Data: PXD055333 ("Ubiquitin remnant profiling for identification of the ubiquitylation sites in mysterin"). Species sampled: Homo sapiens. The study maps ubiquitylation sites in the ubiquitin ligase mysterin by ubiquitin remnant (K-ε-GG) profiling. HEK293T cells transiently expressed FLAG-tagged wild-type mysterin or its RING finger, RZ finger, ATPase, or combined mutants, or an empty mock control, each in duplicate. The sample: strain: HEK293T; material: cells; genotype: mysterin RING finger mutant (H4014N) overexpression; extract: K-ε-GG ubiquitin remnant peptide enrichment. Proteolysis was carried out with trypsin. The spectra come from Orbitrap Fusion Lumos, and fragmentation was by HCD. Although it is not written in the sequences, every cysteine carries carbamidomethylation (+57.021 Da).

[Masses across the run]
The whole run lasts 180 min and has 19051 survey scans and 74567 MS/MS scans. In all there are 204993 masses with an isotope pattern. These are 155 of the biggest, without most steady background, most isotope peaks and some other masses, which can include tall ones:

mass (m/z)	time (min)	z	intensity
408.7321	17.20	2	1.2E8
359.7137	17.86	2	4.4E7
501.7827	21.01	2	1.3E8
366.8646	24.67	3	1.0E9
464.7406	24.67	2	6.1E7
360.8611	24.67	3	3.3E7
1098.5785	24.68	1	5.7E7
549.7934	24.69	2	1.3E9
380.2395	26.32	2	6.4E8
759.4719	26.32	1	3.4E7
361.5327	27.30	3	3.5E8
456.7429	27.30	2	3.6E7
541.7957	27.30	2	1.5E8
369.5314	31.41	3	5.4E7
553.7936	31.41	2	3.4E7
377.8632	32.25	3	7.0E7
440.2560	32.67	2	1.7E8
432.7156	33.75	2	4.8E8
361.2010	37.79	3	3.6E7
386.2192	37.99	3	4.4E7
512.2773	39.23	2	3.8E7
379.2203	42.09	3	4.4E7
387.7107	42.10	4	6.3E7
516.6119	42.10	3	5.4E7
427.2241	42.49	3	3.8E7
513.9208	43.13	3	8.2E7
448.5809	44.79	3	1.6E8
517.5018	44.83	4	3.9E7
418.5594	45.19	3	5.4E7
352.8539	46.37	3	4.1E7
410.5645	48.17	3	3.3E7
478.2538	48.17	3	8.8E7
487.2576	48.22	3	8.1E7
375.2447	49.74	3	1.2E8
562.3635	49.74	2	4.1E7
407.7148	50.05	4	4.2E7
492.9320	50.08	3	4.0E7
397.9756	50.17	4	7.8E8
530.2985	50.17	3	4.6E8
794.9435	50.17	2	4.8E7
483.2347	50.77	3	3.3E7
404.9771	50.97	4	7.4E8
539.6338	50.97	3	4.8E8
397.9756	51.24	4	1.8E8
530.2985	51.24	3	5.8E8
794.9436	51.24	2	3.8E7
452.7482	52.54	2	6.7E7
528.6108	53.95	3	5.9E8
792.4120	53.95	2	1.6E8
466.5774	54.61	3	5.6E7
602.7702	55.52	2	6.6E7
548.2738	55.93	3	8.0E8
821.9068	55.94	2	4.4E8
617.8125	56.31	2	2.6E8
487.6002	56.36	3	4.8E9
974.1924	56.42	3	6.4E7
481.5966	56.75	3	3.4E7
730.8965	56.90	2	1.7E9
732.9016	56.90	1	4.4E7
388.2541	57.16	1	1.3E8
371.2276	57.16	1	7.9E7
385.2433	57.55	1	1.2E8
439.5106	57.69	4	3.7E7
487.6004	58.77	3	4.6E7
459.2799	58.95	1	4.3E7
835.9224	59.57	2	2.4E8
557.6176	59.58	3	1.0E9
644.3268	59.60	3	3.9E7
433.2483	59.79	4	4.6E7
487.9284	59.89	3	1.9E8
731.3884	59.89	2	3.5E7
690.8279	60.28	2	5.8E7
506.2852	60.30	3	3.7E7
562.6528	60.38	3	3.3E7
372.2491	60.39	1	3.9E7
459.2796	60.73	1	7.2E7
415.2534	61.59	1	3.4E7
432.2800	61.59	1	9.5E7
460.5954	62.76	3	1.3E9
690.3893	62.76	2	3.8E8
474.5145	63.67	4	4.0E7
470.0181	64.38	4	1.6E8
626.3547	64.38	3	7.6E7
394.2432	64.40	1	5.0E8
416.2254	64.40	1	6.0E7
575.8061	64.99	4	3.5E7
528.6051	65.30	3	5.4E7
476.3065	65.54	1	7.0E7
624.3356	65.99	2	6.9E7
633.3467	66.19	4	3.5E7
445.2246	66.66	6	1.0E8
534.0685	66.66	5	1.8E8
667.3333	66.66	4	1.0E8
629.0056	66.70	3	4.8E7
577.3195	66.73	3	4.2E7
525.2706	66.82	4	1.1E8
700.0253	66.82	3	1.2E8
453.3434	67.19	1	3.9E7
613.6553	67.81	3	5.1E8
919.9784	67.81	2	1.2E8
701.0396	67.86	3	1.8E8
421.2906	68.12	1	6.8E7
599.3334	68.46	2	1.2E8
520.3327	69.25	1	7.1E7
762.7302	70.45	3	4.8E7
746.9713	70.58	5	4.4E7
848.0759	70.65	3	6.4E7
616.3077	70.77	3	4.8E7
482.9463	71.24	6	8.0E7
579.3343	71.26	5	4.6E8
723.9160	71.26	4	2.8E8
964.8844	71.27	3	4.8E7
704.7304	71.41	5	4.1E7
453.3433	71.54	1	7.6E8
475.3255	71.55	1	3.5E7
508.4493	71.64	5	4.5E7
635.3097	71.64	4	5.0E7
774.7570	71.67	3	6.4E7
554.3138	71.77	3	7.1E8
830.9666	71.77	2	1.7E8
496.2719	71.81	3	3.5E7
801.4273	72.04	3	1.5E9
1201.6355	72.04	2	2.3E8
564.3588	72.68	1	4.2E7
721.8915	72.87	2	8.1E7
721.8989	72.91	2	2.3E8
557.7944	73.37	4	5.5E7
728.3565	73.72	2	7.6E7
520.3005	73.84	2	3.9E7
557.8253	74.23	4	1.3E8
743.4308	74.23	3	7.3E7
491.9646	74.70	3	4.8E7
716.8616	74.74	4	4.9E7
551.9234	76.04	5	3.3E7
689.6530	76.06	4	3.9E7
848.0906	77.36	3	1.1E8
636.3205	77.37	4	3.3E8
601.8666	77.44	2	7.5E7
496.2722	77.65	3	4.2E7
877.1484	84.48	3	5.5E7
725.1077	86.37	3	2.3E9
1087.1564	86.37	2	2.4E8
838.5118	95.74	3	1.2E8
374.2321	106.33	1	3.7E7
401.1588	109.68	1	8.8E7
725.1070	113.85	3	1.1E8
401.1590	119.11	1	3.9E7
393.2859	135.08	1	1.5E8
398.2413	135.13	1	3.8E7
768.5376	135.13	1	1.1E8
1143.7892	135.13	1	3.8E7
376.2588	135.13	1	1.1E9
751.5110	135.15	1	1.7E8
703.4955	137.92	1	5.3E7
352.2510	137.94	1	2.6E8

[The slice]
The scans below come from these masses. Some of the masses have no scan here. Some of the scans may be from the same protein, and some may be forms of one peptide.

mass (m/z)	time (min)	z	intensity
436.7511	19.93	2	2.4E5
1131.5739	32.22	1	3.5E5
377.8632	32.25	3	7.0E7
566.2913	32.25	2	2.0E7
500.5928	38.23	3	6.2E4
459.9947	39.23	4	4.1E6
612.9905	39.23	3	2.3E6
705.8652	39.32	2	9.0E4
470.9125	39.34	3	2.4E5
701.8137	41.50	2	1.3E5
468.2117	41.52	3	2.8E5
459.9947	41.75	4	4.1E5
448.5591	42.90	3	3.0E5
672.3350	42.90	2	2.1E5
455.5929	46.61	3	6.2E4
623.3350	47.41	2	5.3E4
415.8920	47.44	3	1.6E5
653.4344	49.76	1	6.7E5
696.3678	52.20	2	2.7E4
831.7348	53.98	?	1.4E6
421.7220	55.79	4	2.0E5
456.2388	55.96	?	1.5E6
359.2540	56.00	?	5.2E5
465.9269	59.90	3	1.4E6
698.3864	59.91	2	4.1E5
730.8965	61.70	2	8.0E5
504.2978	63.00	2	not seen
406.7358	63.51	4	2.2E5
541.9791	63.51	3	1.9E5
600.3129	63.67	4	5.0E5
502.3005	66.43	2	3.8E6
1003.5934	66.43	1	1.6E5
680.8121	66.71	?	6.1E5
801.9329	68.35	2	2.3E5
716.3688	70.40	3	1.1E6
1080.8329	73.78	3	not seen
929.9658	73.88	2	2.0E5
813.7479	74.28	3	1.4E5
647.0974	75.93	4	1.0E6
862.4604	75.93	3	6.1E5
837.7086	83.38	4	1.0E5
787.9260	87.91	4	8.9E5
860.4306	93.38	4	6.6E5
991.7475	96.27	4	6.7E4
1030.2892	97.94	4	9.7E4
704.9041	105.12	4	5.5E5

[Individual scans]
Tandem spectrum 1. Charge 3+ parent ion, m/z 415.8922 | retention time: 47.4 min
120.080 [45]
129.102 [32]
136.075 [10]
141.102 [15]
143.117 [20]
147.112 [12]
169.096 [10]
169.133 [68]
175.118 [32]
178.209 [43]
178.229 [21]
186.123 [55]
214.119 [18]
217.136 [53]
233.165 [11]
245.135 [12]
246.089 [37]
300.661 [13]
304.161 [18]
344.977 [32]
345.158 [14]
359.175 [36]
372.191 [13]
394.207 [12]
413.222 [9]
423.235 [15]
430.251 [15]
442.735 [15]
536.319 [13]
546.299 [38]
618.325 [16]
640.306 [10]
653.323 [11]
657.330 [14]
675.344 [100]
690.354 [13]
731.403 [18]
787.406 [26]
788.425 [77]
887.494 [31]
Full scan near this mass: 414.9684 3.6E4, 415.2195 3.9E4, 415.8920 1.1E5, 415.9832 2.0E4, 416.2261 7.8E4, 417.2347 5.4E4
Identified fragments: 175.118 y1+ +R; 304.161 y2+ +E; 546.299 y3+ +K(+114.04); 675.344 y4+ +E; 788.425 y5+ +I; 887.494 y6+ +V; 245.135 b2+ +LM; 359.175 b3+ +N; 657.330 y4-H2O+; 217.136 a2+; 345.158 internal-MNV
Best candidate: LMNVIEK(+114.04)ER
Probability: 0.99

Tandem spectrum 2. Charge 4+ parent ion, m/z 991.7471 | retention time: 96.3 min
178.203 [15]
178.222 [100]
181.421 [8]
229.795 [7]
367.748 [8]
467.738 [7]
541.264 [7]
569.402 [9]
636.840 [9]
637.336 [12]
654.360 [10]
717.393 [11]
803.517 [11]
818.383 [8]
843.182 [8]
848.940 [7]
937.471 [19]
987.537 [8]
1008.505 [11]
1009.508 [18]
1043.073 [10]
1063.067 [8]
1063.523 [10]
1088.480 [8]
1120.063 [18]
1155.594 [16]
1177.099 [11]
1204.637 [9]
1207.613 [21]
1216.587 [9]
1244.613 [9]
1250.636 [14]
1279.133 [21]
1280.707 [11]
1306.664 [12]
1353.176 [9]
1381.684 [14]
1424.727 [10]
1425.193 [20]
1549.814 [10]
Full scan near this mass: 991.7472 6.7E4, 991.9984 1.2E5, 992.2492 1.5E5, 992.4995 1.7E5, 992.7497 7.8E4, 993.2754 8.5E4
Identified fragments: 569.402 y5+; 803.517 y7+ +PH; 1207.613 y10+ +CDE; 1306.664 y11+ +V; 1120.063 y18++; 541.264 b5+; 654.360 b6+ +L; 637.336 b6-NH3+; 1244.613 b12-NH3+
Best candidate: QALNNLQSTFSGFGFINSENVFK(+114.04)VCDEPHPLLVK
Probability: 0.60

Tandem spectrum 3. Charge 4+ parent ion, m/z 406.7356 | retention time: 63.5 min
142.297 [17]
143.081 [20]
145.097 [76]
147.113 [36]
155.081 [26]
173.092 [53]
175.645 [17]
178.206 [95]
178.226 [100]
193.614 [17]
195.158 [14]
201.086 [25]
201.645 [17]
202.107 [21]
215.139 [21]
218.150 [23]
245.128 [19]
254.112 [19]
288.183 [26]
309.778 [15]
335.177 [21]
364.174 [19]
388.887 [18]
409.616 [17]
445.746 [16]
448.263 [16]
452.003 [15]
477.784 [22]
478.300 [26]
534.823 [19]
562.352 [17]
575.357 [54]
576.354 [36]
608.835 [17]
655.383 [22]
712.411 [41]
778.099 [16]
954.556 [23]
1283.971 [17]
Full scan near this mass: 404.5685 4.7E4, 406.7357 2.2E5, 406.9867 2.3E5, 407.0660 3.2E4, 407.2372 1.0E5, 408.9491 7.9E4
Identified fragments: 147.113 y1+ +K; 218.150 y2+ +A; 478.300 y4+ +FL; 575.357 y5+ +P; 288.183 y5++; 712.411 y6+ +H; 954.556 y7+ +K(+114.04); 477.784 y7++; 655.383 y10++ +ELL; 173.092 b2+ +AT; 155.081 b2-H2O+; 145.097 a2+
Best candidate: ATAAELLK(+114.04)HPFLAK
Probability: 0.99

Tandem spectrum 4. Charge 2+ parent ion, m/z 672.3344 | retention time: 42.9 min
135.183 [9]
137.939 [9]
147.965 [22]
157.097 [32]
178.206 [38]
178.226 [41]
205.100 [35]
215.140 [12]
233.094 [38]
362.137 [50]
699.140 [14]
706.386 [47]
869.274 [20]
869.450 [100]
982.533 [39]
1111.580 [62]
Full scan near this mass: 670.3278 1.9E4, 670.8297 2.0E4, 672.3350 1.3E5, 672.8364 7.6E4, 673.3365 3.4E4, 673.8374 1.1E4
Identified fragments: 706.386 y5+; 869.450 y6+ +Y; 982.533 y7+ +I; 1111.580 y8+ +E; 233.094 b2+ +TM; 362.137 b3+ +E; 205.100 a2+
Best candidate: TMEIYSK(+114.04)TTR
Probability: 0.90

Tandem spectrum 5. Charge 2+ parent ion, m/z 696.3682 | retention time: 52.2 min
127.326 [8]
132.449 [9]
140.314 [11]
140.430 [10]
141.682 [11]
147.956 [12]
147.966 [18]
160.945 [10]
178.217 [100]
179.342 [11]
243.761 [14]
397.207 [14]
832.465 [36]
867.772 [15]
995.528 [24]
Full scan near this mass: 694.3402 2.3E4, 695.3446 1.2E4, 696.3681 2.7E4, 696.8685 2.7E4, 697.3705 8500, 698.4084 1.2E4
Identified fragments: 832.465 y7+; 995.528 y8+ +Y; 397.207 b4+
Best candidate: (-17.03)-QSVVYGGK(+114.04)STIR
Probability: 0.60

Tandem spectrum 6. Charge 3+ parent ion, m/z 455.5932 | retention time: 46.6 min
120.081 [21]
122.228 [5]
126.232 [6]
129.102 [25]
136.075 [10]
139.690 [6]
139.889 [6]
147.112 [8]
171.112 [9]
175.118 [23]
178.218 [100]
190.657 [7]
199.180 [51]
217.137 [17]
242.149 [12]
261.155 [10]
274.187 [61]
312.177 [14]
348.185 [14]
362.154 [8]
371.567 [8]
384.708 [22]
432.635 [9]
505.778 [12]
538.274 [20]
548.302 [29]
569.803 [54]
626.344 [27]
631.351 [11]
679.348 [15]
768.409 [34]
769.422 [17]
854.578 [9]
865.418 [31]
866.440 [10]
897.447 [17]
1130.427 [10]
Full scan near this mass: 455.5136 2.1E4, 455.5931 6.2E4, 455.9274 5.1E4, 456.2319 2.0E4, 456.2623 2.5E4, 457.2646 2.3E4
Identified fragments: 175.118 y1+ +R; 274.187 y2+ +V; 631.351 y4+ +K(+114.04)D; 768.409 y5+ +H; 384.708 y5++; 897.447 y6+ +E; 505.778 y7++ +L; 569.803 y9++ +GA; 626.344 y10++ +L; 199.180 a2+; 171.112 internal-LG; 242.149 internal-LGA
Best candidate: LLGALEHK(+114.04)DVR
Probability: 0.99

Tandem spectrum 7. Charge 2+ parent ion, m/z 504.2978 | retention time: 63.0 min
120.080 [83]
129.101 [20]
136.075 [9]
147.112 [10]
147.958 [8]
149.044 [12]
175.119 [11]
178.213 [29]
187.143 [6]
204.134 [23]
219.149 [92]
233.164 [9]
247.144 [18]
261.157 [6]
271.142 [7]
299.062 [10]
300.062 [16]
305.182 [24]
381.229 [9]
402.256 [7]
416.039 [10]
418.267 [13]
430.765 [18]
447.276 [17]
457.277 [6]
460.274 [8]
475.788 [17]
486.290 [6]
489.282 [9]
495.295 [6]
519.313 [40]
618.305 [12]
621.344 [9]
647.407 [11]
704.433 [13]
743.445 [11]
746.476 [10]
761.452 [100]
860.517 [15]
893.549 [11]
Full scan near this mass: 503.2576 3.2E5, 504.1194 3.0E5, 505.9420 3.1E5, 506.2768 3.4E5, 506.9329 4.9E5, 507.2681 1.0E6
Identified fragments: 147.112 y1+ +K; 204.134 y2+ +G; 305.182 y3+ +T; 418.267 y4+ +L; 519.313 y5+ +T; 761.452 y6+ +K(+114.04); 381.229 y6++; 860.517 y7+ +V; 430.765 y7++; 247.144 b2+ +FV; 489.282 b3+ +K(+114.04); 129.101 y1-H2O+; 743.445 y6-H2O+; 219.149 a2+; 495.295 precursor-H2O++; 457.277 internal-K(+114.04)TL; 120.080 imm. F
Best candidate: FVK(+114.04)TLTGK
Probability: 0.99

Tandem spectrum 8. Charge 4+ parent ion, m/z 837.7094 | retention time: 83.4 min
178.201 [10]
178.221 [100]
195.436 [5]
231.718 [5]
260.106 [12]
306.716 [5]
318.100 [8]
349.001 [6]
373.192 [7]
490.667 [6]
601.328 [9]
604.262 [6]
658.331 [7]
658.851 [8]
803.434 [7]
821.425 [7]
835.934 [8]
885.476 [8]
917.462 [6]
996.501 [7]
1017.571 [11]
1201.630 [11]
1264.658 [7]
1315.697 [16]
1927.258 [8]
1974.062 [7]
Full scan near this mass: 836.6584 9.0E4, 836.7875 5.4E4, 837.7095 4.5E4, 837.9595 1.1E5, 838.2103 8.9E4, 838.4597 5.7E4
Identified fragments: 1315.697 y11+; 260.106 b2+ +MQ; 373.192 b3+ +I; 601.328 b5-H2O+
Best candidate: MQIFVKTLTGKTITLEVEPSDTIENVK(+114.04)AK
Probability: 0.20
Close rivals: MQIFVK(+114.04)TLTGKTITLEVEPSDTIENVKAK, probability 0.20; MQIFVKTLTGK(+114.04)TITLEVEPSDTIENVKAK, probability 0.15

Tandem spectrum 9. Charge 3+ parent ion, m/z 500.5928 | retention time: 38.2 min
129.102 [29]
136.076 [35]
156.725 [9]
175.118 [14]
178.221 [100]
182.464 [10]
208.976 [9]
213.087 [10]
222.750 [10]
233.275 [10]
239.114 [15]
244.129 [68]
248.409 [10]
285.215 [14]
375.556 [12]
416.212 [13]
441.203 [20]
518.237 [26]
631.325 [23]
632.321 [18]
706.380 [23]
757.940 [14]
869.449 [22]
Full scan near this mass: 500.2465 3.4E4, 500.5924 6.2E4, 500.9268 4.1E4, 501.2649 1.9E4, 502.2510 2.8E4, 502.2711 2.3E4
Relative to scan 4, this peptide measures about 156.10 Da heavier. The peaks in common include that scan's y5+ and y6+. Moved by the same mass: scan 4's b3+ to 518.237 (b4+ here).
Identified fragments: 175.118 y1+ +R; 706.380 y5+; 869.449 y6+ +Y; 518.237 b4+; 631.325 b5+ +I; 136.076 imm. Y
Best candidate: RTMEIYSK(+114.04)TTR
Probability: 0.90

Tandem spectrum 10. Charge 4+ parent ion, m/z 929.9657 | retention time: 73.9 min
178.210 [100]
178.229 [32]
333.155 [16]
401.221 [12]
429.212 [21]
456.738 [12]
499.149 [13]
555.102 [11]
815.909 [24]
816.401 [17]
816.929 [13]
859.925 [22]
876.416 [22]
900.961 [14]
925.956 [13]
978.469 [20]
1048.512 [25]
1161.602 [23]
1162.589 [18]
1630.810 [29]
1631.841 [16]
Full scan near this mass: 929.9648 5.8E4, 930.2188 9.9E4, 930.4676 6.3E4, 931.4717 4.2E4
Identified fragments: 876.416 y8+; 1048.512 y10+ +AT; 1161.602 y11+ +L; 1630.810 y16+; 815.909 y16++; 333.155 b3+ +QGF; 429.212 b4-NH3+
Best candidate: QGFIVVK(+114.04)GHSTCLSEGALSPDGTVLATASHDGYVK at M+1
Probability: 0.60

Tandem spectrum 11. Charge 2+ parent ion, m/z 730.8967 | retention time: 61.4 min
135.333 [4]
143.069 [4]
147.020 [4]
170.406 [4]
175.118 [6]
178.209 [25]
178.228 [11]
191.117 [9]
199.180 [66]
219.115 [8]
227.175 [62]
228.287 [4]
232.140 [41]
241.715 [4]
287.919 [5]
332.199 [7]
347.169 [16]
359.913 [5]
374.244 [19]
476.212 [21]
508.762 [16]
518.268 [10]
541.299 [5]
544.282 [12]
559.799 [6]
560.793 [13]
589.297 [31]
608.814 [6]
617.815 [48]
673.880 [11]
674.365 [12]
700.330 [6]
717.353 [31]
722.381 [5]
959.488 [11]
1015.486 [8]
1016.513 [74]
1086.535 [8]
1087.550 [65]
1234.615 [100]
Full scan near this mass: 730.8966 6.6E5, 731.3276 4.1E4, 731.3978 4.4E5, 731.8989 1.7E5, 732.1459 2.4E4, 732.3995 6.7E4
Identified fragments: 175.118 y1+ +R; 232.140 y2+ +G; 347.169 y3+ +D; 476.212 y4+ +E; 589.297 y5+ +L; 717.353 y6+ +Q; 959.488 y7+ +K(+114.04); 1016.513 y8+ +G; 508.762 y8++; 1087.550 y9+ +A; 544.282 y9++; 1234.615 y10+ +F; 617.815 y10++; 674.365 y11++ +I; 227.175 b2+ +LI; 374.244 b3+ +F; 700.330 y6-NH3+; 608.814 y10-H2O++; 199.180 a2+; 722.381 precursor-NH3++; 191.117 internal-FA-CO; 219.115 internal-FA; 332.199 internal-IFA
Best candidate: LIFAGK(+114.04)QLEDGR
Probability: 0.99

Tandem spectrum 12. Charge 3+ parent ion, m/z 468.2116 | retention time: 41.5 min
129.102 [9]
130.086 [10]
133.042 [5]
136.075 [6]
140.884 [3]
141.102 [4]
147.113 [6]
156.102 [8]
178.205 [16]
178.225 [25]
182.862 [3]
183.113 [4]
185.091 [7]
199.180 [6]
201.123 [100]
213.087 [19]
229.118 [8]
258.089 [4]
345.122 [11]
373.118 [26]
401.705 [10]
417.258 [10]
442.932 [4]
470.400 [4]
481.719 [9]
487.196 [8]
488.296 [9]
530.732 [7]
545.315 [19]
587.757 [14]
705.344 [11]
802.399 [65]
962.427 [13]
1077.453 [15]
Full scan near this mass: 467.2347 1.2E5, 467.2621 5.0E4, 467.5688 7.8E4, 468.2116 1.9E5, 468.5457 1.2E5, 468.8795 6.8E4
Identified fragments: 417.258 y2+ +K(+114.04)R; 488.296 y3+ +A; 545.315 y4+ +G; 705.344 y5+ +C; 802.399 y6+ +P; 401.705 y6++; 962.427 y7+ +C; 481.719 y7++; 1077.453 y8+ +D; 587.757 y9++ +P; 229.118 b2+ +DI; 201.123 a2+; 185.091 internal-PD-CO; 213.087 internal-PD; 258.089 internal-CP; 373.118 internal-PDC; 133.042 imm. C(cam)
Best candidate: DIPDCPCGAK(+114.04)R
Probability: 0.99

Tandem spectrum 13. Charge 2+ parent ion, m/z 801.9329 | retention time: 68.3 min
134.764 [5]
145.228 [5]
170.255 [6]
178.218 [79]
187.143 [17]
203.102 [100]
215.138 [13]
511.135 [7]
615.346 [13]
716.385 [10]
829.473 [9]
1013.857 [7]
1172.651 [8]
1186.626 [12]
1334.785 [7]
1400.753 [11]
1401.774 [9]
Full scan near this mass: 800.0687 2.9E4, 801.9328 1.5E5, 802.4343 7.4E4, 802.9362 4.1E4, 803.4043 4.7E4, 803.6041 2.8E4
Identified fragments: 203.102 y2+ +PS; 215.138 b2+ +TL; 615.346 b5+ +TGK(+114.04); 716.385 b6+ +T; 829.473 b7+ +I; 1172.651 b10+ +TLE; 1400.753 b12+ +VE; 187.143 a2+
Best candidate: TLTGK(+114.04)TITLEVEPS
Probability: 0.90

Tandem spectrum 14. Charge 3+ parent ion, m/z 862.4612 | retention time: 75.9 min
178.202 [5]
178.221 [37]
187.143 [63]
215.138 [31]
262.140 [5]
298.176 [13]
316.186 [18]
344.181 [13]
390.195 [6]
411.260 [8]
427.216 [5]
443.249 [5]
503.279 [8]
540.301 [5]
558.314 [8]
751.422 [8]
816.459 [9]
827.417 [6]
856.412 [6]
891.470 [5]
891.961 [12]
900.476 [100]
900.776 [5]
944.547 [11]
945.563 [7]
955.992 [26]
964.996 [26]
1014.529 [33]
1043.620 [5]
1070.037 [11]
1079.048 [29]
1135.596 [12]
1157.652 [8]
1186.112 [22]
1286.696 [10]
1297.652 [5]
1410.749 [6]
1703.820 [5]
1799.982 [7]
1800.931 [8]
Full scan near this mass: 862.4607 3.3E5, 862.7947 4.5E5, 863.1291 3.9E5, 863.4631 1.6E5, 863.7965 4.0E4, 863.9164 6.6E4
Identified fragments: 262.140 y2+ +DK; 390.195 y3+ +Q; 503.279 y4+ +I; 816.459 y6+ +AK(+114.04); 944.547 y7+ +K; 1043.620 y8+ +V; 1157.652 y9+ +N; 1286.696 y10+ +E; 900.476 y15++; 964.996 y16++ +E; 1014.529 y17++ +V; 1079.048 y18++ +E; 1135.596 y19++ +L; 1186.112 y20++ +T; 215.138 b2+ +TI; 316.186 b3+ +T; 558.314 b5+ +LE; 891.470 y15-H2O++; 891.961 y15-NH3++; 955.992 y16-H2O++; 1070.037 y18-H2O++; 298.176 b3-H2O+; 411.260 b4-H2O+; 540.301 b5-H2O+; 187.143 a2+; 344.181 internal-TLE; 443.249 internal-TLEV
Best candidate: TITLEVEPSDTIENVKAK(+114.04)IQDK
Probability: 0.90
Close rivals: TITLEVEPSDTIENVK(+114.04)AKIQDK, probability 0.05

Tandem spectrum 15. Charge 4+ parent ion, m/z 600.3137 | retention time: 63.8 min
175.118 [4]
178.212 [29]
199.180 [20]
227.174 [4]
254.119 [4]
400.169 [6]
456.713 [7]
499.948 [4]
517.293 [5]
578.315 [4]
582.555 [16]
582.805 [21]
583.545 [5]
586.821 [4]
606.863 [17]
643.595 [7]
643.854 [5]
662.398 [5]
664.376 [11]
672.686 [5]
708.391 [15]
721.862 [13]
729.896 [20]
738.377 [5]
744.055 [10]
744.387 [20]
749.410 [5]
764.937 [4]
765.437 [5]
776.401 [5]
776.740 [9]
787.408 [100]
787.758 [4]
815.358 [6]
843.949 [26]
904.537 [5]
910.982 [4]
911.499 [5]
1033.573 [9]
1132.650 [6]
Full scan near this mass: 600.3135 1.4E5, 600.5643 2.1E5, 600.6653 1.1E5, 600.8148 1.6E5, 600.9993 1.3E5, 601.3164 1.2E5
Identified fragments: 662.398 y5+; 904.537 y6+ +K(+114.04); 1033.573 y7+ +E; 517.293 y7++; 1132.650 y8+ +V; 708.391 y10++ +PW; 764.937 y11++ +L; 910.982 y13++ +YE; 744.055 y18+++; 776.401 y19+++ +P; 582.555 y19++++; 582.805 y19++++ M+1; 744.387 y18+++ M+1; 765.437 y11++ M+1; 776.740 y19+++ M+1
Best candidate: APGSAGHYELPWVEK(+114.04)YRPVK
Probability: 0.90

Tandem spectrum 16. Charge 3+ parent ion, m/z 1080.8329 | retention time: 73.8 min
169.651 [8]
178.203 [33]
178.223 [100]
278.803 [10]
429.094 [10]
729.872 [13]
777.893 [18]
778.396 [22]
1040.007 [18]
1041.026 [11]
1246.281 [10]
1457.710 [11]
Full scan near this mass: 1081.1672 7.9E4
Identified fragments: 1457.710 y13+; 777.893 y14++ +P; 1040.007 y19++; 778.396 y14++ M+1
Best candidate: K(+114.04)NDFYSYEPPSENPPPETGESVCLQLK at M+1
Probability: 0.60

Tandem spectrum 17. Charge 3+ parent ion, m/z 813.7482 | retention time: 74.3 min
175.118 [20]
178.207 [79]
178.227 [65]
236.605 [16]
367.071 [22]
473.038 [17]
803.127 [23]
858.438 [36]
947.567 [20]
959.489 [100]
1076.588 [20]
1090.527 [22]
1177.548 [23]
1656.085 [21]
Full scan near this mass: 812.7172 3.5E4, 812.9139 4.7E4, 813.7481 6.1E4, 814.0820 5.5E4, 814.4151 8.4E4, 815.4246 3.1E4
Identified fragments: 175.118 y1+ +R; 858.438 y8+; 959.489 y9+ +T; 1090.527 y10+ +M; 1177.548 y11+ +S; 947.567 b7+
Best candidate: HK(+114.04)IIILDEADSMTDGAQQALR
Probability: 0.90

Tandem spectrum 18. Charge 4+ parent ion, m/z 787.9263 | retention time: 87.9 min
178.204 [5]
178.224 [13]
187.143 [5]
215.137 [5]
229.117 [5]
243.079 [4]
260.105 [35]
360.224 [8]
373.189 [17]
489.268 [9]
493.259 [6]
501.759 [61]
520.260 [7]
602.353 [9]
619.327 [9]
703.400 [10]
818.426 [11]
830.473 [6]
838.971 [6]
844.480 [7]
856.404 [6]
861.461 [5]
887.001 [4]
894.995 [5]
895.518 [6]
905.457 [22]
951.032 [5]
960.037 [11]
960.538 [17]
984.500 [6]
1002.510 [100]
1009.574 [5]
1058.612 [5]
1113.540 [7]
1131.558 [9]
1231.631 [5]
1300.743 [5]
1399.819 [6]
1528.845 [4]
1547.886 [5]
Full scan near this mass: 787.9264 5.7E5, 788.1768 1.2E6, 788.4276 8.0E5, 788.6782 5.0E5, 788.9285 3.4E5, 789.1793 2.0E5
Identified fragments: 360.224 y3+ +NVK; 489.268 y4+ +E; 602.353 y5+ +I; 703.400 y6+ +T; 818.426 y7+ +D; 905.457 y8+ +S; 1002.510 y9+ +P; 501.759 y9++; 1131.558 y10+ +E; 260.105 b2+ +MQ; 373.189 b3+ +I; 520.260 b4+ +F; 619.327 b5+ +V; 861.461 b6+ +K(+114.04); 838.971 b14++; 895.518 b15++ +L; 960.037 b16++ +E; 1009.574 b17++ +V; 984.500 y9-H2O+; 1113.540 y10-H2O+; 243.079 b2-NH3+; 830.473 b14-NH3++; 887.001 b15-NH3++; 951.032 b16-H2O++; 187.143 internal-TL-CO; 215.137 internal-TL; 229.117 internal-EV; 960.538 b16++ M+1
Best candidate: MQIFVK(+114.04)TLTGKTITLEVEPSDTIENVK
Probability: 0.70
Close rivals: MQIFVKTLTGK(+114.04)TITLEVEPSDTIENVK, probability 0.30

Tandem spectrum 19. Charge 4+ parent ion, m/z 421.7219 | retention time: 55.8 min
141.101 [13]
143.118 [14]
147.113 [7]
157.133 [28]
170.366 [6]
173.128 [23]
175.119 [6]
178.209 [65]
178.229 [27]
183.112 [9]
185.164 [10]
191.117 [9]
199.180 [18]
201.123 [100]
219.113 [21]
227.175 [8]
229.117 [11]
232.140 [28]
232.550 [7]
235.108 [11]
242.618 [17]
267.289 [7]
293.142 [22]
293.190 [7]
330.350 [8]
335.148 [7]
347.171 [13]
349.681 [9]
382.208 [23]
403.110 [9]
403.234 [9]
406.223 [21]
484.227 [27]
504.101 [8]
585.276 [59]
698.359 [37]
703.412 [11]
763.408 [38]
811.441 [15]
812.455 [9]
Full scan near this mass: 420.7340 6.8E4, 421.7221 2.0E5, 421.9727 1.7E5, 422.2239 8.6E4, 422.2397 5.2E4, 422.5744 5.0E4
Identified fragments: 175.119 y1+ +R; 232.140 y2+ +G; 347.171 y3+ +D; 484.227 y4+ +H; 242.618 y4++; 585.276 y5+ +T; 293.142 y5++; 698.359 y6+ +L; 349.681 y6++; 811.441 y7+ +L; 406.223 y7++; 229.117 b2+ +DI; 201.123 a2+; 199.180 internal-IL-CO; 227.175 internal-IL
Best candidate: DIK(+114.04)SDSILLTHDGR
Probability: 0.99

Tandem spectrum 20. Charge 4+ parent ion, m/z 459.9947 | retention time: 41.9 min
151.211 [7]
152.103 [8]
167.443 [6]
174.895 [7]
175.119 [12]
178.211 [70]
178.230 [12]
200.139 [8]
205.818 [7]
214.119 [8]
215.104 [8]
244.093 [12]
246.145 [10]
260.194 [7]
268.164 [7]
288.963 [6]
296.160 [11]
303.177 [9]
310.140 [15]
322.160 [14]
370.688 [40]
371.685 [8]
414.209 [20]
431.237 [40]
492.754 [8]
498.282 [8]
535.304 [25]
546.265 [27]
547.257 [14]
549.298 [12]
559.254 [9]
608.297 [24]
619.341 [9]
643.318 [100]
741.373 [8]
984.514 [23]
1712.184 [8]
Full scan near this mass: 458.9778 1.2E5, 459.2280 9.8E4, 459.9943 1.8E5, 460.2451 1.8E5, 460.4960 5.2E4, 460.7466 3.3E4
Identified fragments: 175.119 y1+ +R; 303.177 y2+ +Q; 431.237 y3+ +Q; 546.265 y4+ +D; 643.318 y5+ +P; 322.160 y5++; 370.688 y6++ +P; 200.139 b2+ +AK; 984.514 b8+; 492.754 b8++; 549.298 b9++ +I; 414.209 y3-NH3+; 244.093 internal-QD; 268.164 internal-GIP; 310.140 internal-PPD
Best candidate: AKIQDK(+114.04)EGIPPDQQR
Probability: 0.90
Close rivals: AK(+114.04)IQDKEGIPPDQQR, probability 0.05

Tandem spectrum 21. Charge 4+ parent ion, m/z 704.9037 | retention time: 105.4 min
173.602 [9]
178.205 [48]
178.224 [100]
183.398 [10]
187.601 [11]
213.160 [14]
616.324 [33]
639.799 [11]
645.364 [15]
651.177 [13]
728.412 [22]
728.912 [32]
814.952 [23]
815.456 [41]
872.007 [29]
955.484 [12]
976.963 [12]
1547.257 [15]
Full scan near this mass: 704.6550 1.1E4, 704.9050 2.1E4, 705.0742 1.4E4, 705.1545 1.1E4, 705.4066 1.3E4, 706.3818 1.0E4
Identified fragments: nothing assigned
Best candidate: none found

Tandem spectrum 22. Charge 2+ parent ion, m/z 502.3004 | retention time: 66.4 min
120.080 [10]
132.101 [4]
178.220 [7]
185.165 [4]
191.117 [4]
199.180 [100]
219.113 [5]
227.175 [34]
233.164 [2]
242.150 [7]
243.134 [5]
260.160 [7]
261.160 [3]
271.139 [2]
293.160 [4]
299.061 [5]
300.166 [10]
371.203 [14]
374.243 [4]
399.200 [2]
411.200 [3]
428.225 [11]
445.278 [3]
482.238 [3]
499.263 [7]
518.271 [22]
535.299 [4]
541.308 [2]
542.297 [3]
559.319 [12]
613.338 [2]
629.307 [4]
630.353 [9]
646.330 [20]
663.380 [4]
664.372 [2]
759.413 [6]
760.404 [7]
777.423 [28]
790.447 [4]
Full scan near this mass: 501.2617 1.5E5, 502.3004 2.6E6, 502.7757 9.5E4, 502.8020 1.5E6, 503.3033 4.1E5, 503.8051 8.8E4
Relative to scan 11, this peptide measures about 457.19 Da lighter. Recurring here: that scan's b2+ and b3+. Moved by the same mass: that scan's y5+ to 132.101 (y1+ here), y6+ to 260.160 (y2+ here), y8+ to 559.319 (y4+ here), y9+ to 630.353 (y5+ here), y10+ to 777.423 (y6+ here).
Identified fragments: 132.101 y1+ +L; 260.160 y2+ +Q; 559.319 y4+ +GK(+114.04); 630.353 y5+ +A; 777.423 y6+ +F; 227.175 b2+ +LI; 374.243 b3+ +F; 445.278 b4+ +A; 242.150 y2-H2O+; 243.134 y2-NH3+; 541.308 y4-H2O+; 542.297 y4-NH3+; 760.404 y6-NH3+; 199.180 a2+; 191.117 internal-FA-CO; 219.113 internal-FA; 233.164 internal-IF-CO; 261.160 internal-IF; 300.166 internal-GK(+114.04); 371.203 internal-K(+114.04)Q; 428.225 internal-GK(+114.04)Q; 499.263 internal-AGK(+114.04)Q; 518.271 internal-FAGK(+114.04); 120.080 imm. F
Best candidate: LIFAGK(+114.04)QL
Probability: 0.99

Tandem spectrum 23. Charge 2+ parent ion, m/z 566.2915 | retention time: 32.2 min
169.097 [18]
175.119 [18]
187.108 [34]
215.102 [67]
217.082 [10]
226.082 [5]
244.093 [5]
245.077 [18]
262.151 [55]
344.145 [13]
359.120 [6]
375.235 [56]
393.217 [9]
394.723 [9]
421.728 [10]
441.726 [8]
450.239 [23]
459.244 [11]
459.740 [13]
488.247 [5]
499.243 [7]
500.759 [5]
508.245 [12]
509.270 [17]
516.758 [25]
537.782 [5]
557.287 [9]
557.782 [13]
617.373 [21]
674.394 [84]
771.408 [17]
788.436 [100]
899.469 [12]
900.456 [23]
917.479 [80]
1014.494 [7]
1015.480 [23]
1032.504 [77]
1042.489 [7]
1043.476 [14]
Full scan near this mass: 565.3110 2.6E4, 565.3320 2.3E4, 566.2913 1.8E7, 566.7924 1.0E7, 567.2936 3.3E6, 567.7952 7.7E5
Identified fragments: 175.119 y1+ +R; 262.151 y2+ +S; 375.235 y3+ +I; 617.373 y4+ +K(+114.04); 674.394 y5+ +G; 788.436 y6+ +N; 394.723 y6++; 917.479 y7+ +E; 459.244 y7++; 1032.504 y8+ +D; 516.758 y8++; 215.102 b2+ +VD; 344.145 b3+ +E; 771.408 y6-NH3+; 899.469 y7-H2O+; 900.456 y7-NH3+; 450.239 y7-H2O++; 1014.494 y8-H2O+; 1015.480 y8-NH3+; 508.245 y8-NH3++; 187.108 a2+; 557.287 precursor-H2O++; 557.782 precursor-NH3++; 217.082 internal-DE-CO; 226.082 internal-EN-H2O; 244.093 internal-EN; 245.077 internal-DE; 359.120 internal-DEN
Best candidate: VDENGK(+114.04)ISR
Probability: 0.99

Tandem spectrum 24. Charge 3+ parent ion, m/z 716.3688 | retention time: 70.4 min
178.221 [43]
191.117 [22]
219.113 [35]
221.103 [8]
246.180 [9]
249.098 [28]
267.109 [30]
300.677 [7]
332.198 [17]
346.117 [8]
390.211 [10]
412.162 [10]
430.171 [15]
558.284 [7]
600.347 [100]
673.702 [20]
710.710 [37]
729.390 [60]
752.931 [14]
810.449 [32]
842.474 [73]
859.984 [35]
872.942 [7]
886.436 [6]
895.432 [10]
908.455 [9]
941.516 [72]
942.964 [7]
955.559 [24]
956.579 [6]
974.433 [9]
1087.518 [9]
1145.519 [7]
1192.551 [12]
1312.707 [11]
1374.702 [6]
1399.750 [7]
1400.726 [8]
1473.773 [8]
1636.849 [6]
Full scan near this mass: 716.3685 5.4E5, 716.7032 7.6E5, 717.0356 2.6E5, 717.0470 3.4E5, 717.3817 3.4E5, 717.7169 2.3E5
Identified fragments: 390.211 y3+ +QSR; 600.347 y5+ +PI; 300.677 y5++; 729.390 y6+ +E; 842.474 y7+ +I; 955.559 y8+ +I; 1399.750 y11+ +SDK(+114.04); 872.942 y14++ +CNA; 908.455 y15++ +A; 219.113 b2+ +FA; 332.198 b3+ +L; 1192.551 b10+; 191.117 a2+; 346.117 internal-ACN
Best candidate: FALACNASDK(+114.04)IIEPIQSR
Probability: 0.99

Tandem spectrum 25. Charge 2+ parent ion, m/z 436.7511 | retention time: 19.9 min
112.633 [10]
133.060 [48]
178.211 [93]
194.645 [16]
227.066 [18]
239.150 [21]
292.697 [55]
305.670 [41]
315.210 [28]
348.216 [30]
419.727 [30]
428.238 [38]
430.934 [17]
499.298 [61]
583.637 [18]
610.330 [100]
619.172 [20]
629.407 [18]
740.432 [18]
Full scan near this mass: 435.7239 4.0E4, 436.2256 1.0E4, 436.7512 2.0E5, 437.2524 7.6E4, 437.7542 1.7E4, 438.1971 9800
Identified fragments: nothing assigned
Best candidate: unidentified

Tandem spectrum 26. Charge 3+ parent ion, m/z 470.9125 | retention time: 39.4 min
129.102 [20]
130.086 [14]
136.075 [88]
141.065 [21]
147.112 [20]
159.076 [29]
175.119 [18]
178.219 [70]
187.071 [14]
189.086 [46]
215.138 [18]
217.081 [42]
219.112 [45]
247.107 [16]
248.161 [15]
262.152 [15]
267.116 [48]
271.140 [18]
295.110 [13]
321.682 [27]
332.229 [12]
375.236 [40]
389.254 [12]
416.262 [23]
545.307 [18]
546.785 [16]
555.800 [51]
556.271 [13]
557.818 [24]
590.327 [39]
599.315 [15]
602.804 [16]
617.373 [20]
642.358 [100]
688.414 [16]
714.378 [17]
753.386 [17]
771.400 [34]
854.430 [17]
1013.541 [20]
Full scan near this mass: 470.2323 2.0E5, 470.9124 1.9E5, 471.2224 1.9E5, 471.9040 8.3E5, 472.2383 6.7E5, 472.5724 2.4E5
Identified fragments: 147.112 y1+ +K; 590.327 y4+ +SK(+114.04)N; 753.386 y5+ +Y; 854.430 y6+ +T; 129.102 y1-H2O+; 130.086 y1-NH3+; 215.138 a2+; 136.075 imm. Y
Best candidate: IENSLTYSK(+114.04)NK
Probability: 0.85

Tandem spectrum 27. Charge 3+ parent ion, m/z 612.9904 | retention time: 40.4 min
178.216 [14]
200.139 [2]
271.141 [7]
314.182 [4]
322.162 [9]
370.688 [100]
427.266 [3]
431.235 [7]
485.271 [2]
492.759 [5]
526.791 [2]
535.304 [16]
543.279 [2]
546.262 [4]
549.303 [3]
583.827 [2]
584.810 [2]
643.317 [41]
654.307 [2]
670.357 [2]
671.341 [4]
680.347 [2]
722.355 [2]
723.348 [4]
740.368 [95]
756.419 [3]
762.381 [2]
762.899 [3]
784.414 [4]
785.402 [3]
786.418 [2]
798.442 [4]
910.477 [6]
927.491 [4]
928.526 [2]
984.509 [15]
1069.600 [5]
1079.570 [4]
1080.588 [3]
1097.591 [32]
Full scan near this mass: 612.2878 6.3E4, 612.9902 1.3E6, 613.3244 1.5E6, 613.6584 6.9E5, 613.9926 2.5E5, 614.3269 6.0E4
The same neutral mass as scan 20, at another charge. A modification may sit on another residue here, which would move the fragments between the two sites. The peaks in common include that scan's b8+, b8++, b9++, y3+, y4+, y5+, y5++ and y6++.
Identified fragments: 431.235 y3+ +QQR; 546.262 y4+ +D; 643.317 y5+ +P; 322.162 y5++; 740.368 y6+ +P; 370.688 y6++; 910.477 y8+ +GI; 314.182 b2+ +AK(+114.04); 427.266 b3+ +I; 670.357 b5+ +QD; 798.442 b6+ +K; 927.491 b7+ +E; 984.509 b8+ +G; 492.759 b8++; 1097.591 b9+ +I; 549.303 b9++; 722.355 y6-H2O+; 723.348 y6-NH3+; 1069.600 a9+; 485.271 internal-IQDK
Best candidate: AK(+114.04)IQDKEGIPPDQQR
Probability: 0.98

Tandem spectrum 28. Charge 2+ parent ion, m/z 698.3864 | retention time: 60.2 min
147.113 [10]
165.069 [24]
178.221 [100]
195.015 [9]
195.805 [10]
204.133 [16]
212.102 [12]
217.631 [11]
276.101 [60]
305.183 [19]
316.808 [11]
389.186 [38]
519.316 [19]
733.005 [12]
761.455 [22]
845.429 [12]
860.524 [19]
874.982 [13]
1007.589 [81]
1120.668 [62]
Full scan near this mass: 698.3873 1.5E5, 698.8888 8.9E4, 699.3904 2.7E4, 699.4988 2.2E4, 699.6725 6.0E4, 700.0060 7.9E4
Relative to scan 7, this peptide measures about 388.18 Da heavier. Shared peaks include that scan's y1+, y2+, y3+, y5+, y6+ and y7+.
Identified fragments: 147.113 y1+ +K; 204.133 y2+ +G; 305.183 y3+ +T; 519.316 y5+ +TL; 761.455 y6+ +K(+114.04); 860.524 y7+ +V; 1007.589 y8+ +F; 1120.668 y9+ +I; 276.101 b2+ +M(+15.99)Q; 389.186 b3+ +I; 212.102 b2-CH4SO+
Best candidate: M(+15.99)QIFVK(+114.04)TLTGK
Probability: 0.99

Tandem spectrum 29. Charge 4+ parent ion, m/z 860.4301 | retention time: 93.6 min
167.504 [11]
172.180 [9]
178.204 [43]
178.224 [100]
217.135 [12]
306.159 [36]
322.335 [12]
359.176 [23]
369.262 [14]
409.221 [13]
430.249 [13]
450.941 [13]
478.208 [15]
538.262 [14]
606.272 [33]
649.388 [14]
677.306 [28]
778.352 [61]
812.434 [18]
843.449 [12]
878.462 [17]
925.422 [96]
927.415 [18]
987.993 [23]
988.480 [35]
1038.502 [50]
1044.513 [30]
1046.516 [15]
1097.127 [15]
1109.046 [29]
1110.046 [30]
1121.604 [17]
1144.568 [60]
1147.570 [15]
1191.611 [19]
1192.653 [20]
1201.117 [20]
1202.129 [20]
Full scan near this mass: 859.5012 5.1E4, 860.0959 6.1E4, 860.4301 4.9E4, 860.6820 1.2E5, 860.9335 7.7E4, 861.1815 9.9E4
Identified fragments: 306.159 y2+ +MR; 478.208 y4+ +GD; 606.272 y5+ +Q; 677.306 y6+ +A; 778.352 y7+ +T; 925.422 y8+ +F; 1038.502 y9+ +I; 359.176 b3+ +LMN; 987.993 b16++; 1044.513 b17++ +L; 1109.046 b18++ +E; 1144.568 b19++ +A; 1201.117 b20++ +I; 217.135 a2+
Best candidate: LMNVIEK(+114.04)ERVPYTDDGLEAIIFTAQGDMR
Probability: 0.90

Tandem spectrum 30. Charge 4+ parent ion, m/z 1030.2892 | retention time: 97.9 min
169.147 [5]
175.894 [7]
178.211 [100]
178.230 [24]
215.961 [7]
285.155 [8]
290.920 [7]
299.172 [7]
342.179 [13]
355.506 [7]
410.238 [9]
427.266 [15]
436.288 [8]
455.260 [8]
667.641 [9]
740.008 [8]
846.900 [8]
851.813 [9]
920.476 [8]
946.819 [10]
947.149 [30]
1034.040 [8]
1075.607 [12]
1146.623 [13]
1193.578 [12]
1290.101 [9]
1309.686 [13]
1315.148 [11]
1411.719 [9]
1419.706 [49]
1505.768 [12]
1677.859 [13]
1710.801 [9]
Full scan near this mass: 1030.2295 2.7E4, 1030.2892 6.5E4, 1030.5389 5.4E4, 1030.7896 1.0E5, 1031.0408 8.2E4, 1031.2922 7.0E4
Identified fragments: 1075.607 y9+; 1146.623 y10+ +A; 1309.686 y11+ +Y; 1193.578 y21++; 1419.706 y24++ +PIK(+114.04); 946.819 y24+++; 285.155 b3+ +GVQ; 342.179 b4+ +G; 455.260 b5+ +I; 427.266 a5+; 299.172 internal-QGI; 947.149 y24+++ M+1
Best candidate: GVQGIIVVNTEGIPIK(+114.04)STMDNPTTTQYASLMHSFILK
Probability: 0.60

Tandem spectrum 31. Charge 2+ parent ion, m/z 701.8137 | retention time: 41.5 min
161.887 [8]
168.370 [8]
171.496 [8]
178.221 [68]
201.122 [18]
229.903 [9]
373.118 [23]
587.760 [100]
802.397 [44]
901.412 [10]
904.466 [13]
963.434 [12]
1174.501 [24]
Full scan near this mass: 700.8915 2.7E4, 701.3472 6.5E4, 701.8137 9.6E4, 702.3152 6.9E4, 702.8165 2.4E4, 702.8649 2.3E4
Identified fragments: 802.397 y6+; 1174.501 y9+ +PDC; 587.760 y9++; 201.122 a2+; 373.118 internal-PDC
Best candidate: DIPDCPCGAK(+114.04)R
Probability: 0.60

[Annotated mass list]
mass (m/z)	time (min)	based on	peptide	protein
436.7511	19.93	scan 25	unknown	-
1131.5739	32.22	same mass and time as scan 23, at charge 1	VDENGK(+114.04)ISR	RPS27A
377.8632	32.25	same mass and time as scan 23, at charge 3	VDENGK(+114.04)ISR	RPS27A
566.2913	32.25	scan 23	VDENGK(+114.04)ISR	RPS27A
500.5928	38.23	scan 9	RTMEIYSK(+114.04)TTR	RFC2
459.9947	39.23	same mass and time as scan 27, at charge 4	AK(+114.04)IQDKEGIPPDQQR	RPS27A (or a close relative)
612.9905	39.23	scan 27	AK(+114.04)IQDKEGIPPDQQR	RPS27A (or a close relative)
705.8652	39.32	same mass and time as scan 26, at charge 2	IENSLTYSK(+114.04)NK	ELMOD2
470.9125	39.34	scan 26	IENSLTYSK(+114.04)NK	ELMOD2
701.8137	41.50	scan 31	DIPDCPCGAK(+114.04)R (uncertain)	PDCD2, if the peptide is right
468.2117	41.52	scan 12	DIPDCPCGAK(+114.04)R	PDCD2
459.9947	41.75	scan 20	AKIQDK(+114.04)EGIPPDQQR (site uncertain)	RPS27A (or a close relative)
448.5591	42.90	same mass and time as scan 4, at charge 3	TMEIYSK(+114.04)TTR	RFC2
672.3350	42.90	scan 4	TMEIYSK(+114.04)TTR	RFC2
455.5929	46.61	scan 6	LLGALEHK(+114.04)DVR	PIGA
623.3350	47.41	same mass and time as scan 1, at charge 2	LMNVIEK(+114.04)ER	RFC2
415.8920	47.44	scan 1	LMNVIEK(+114.04)ER	RFC2
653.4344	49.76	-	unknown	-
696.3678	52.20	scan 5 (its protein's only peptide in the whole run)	(-17.03)-QSVVYGGK(+114.04)STIR (uncertain)	PRPF31, if the peptide is right (rests on one peptide)
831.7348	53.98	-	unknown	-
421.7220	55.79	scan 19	DIK(+114.04)SDSILLTHDGR	PAK4
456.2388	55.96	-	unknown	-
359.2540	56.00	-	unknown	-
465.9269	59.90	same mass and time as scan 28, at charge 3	M(+15.99)QIFVK(+114.04)TLTGK	RPS27A (or a close relative)
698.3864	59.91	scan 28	M(+15.99)QIFVK(+114.04)TLTGK	RPS27A (or a close relative)
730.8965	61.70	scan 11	LIFAGK(+114.04)QLEDGR	RPS27A (or a close relative)
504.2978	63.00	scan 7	FVK(+114.04)TLTGK	RPS27A (or a close relative)
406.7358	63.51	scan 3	ATAAELLK(+114.04)HPFLAK	PAK4
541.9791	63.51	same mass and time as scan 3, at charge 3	ATAAELLK(+114.04)HPFLAK	PAK4
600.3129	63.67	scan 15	APGSAGHYELPWVEK(+114.04)YRPVK	RFC2
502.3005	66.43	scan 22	LIFAGK(+114.04)QL	RPS27A (or a close relative)
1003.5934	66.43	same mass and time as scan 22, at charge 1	LIFAGK(+114.04)QL	RPS27A (or a close relative)
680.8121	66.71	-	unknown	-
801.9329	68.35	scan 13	TLTGK(+114.04)TITLEVEPS	RPS27A (or a close relative)
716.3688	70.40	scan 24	FALACNASDK(+114.04)IIEPIQSR	RFC2
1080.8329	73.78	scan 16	K(+114.04)NDFYSYEPPSENPPPETGESVCLQLK at M+1 (uncertain)	PDCD2, if the peptide is right
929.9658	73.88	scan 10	QGFIVVK(+114.04)GHSTCLSEGALSPDGTVLATASHDGYVK at M+1 (uncertain)	EDC4, if the peptide is right
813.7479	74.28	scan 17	HK(+114.04)IIILDEADSMTDGAQQALR	RFC2
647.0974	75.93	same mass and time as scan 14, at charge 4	TITLEVEPSDTIENVKAK(+114.04)IQDK (site uncertain)	RPS27A (or a close relative)
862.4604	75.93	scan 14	TITLEVEPSDTIENVKAK(+114.04)IQDK (site uncertain)	RPS27A (or a close relative)
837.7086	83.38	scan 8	MQIFVKTLTGKTITLEVEPSDTIENVK(+114.04)AK (only a guess)	RPS27A (or a close relative), if the peptide is right
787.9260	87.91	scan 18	MQIFVK(+114.04)TLTGKTITLEVEPSDTIENVK (site uncertain)	RPS27A (or a close relative)
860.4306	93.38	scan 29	LMNVIEK(+114.04)ERVPYTDDGLEAIIFTAQGDMR	RFC2
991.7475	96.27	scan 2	QALNNLQSTFSGFGFINSENVFK(+114.04)VCDEPHPLLVK (uncertain)	RFC2, if the peptide is right
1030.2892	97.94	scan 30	GVQGIIVVNTEGIPIK(+114.04)STMDNPTTTQYASLMHSFILK (uncertain)	DYNLRB1, if the peptide is right
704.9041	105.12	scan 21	unknown	-

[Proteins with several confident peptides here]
- Scans 1, 4, 9, 15, 17, 24 and 29: 7 peptides of Replication factor C subunit 2 (RFC2, P35250). These scans cover residues 27-46, 135-184 and 202-230 of its 354 residues. Scan 2 may belong here too.
- Scans 3 and 19: 2 peptides of Serine/threonine-protein kinase PAK 4 (PAK4, O96013). These scans cover residues 440-453 and 561-574 of its 591 residues.
- Scans 7, 11, 13, 14, 18, 20, 22, 23, 27 and 28: 9 peptides of Ubiquitin-ribosomal protein eS31 fusion protein (RPS27A, P62979). These scans cover residues 1-54 and 108-116 of its 156 residues. 8 of the peptides could also come from a close relative. Scan 8 may belong here too.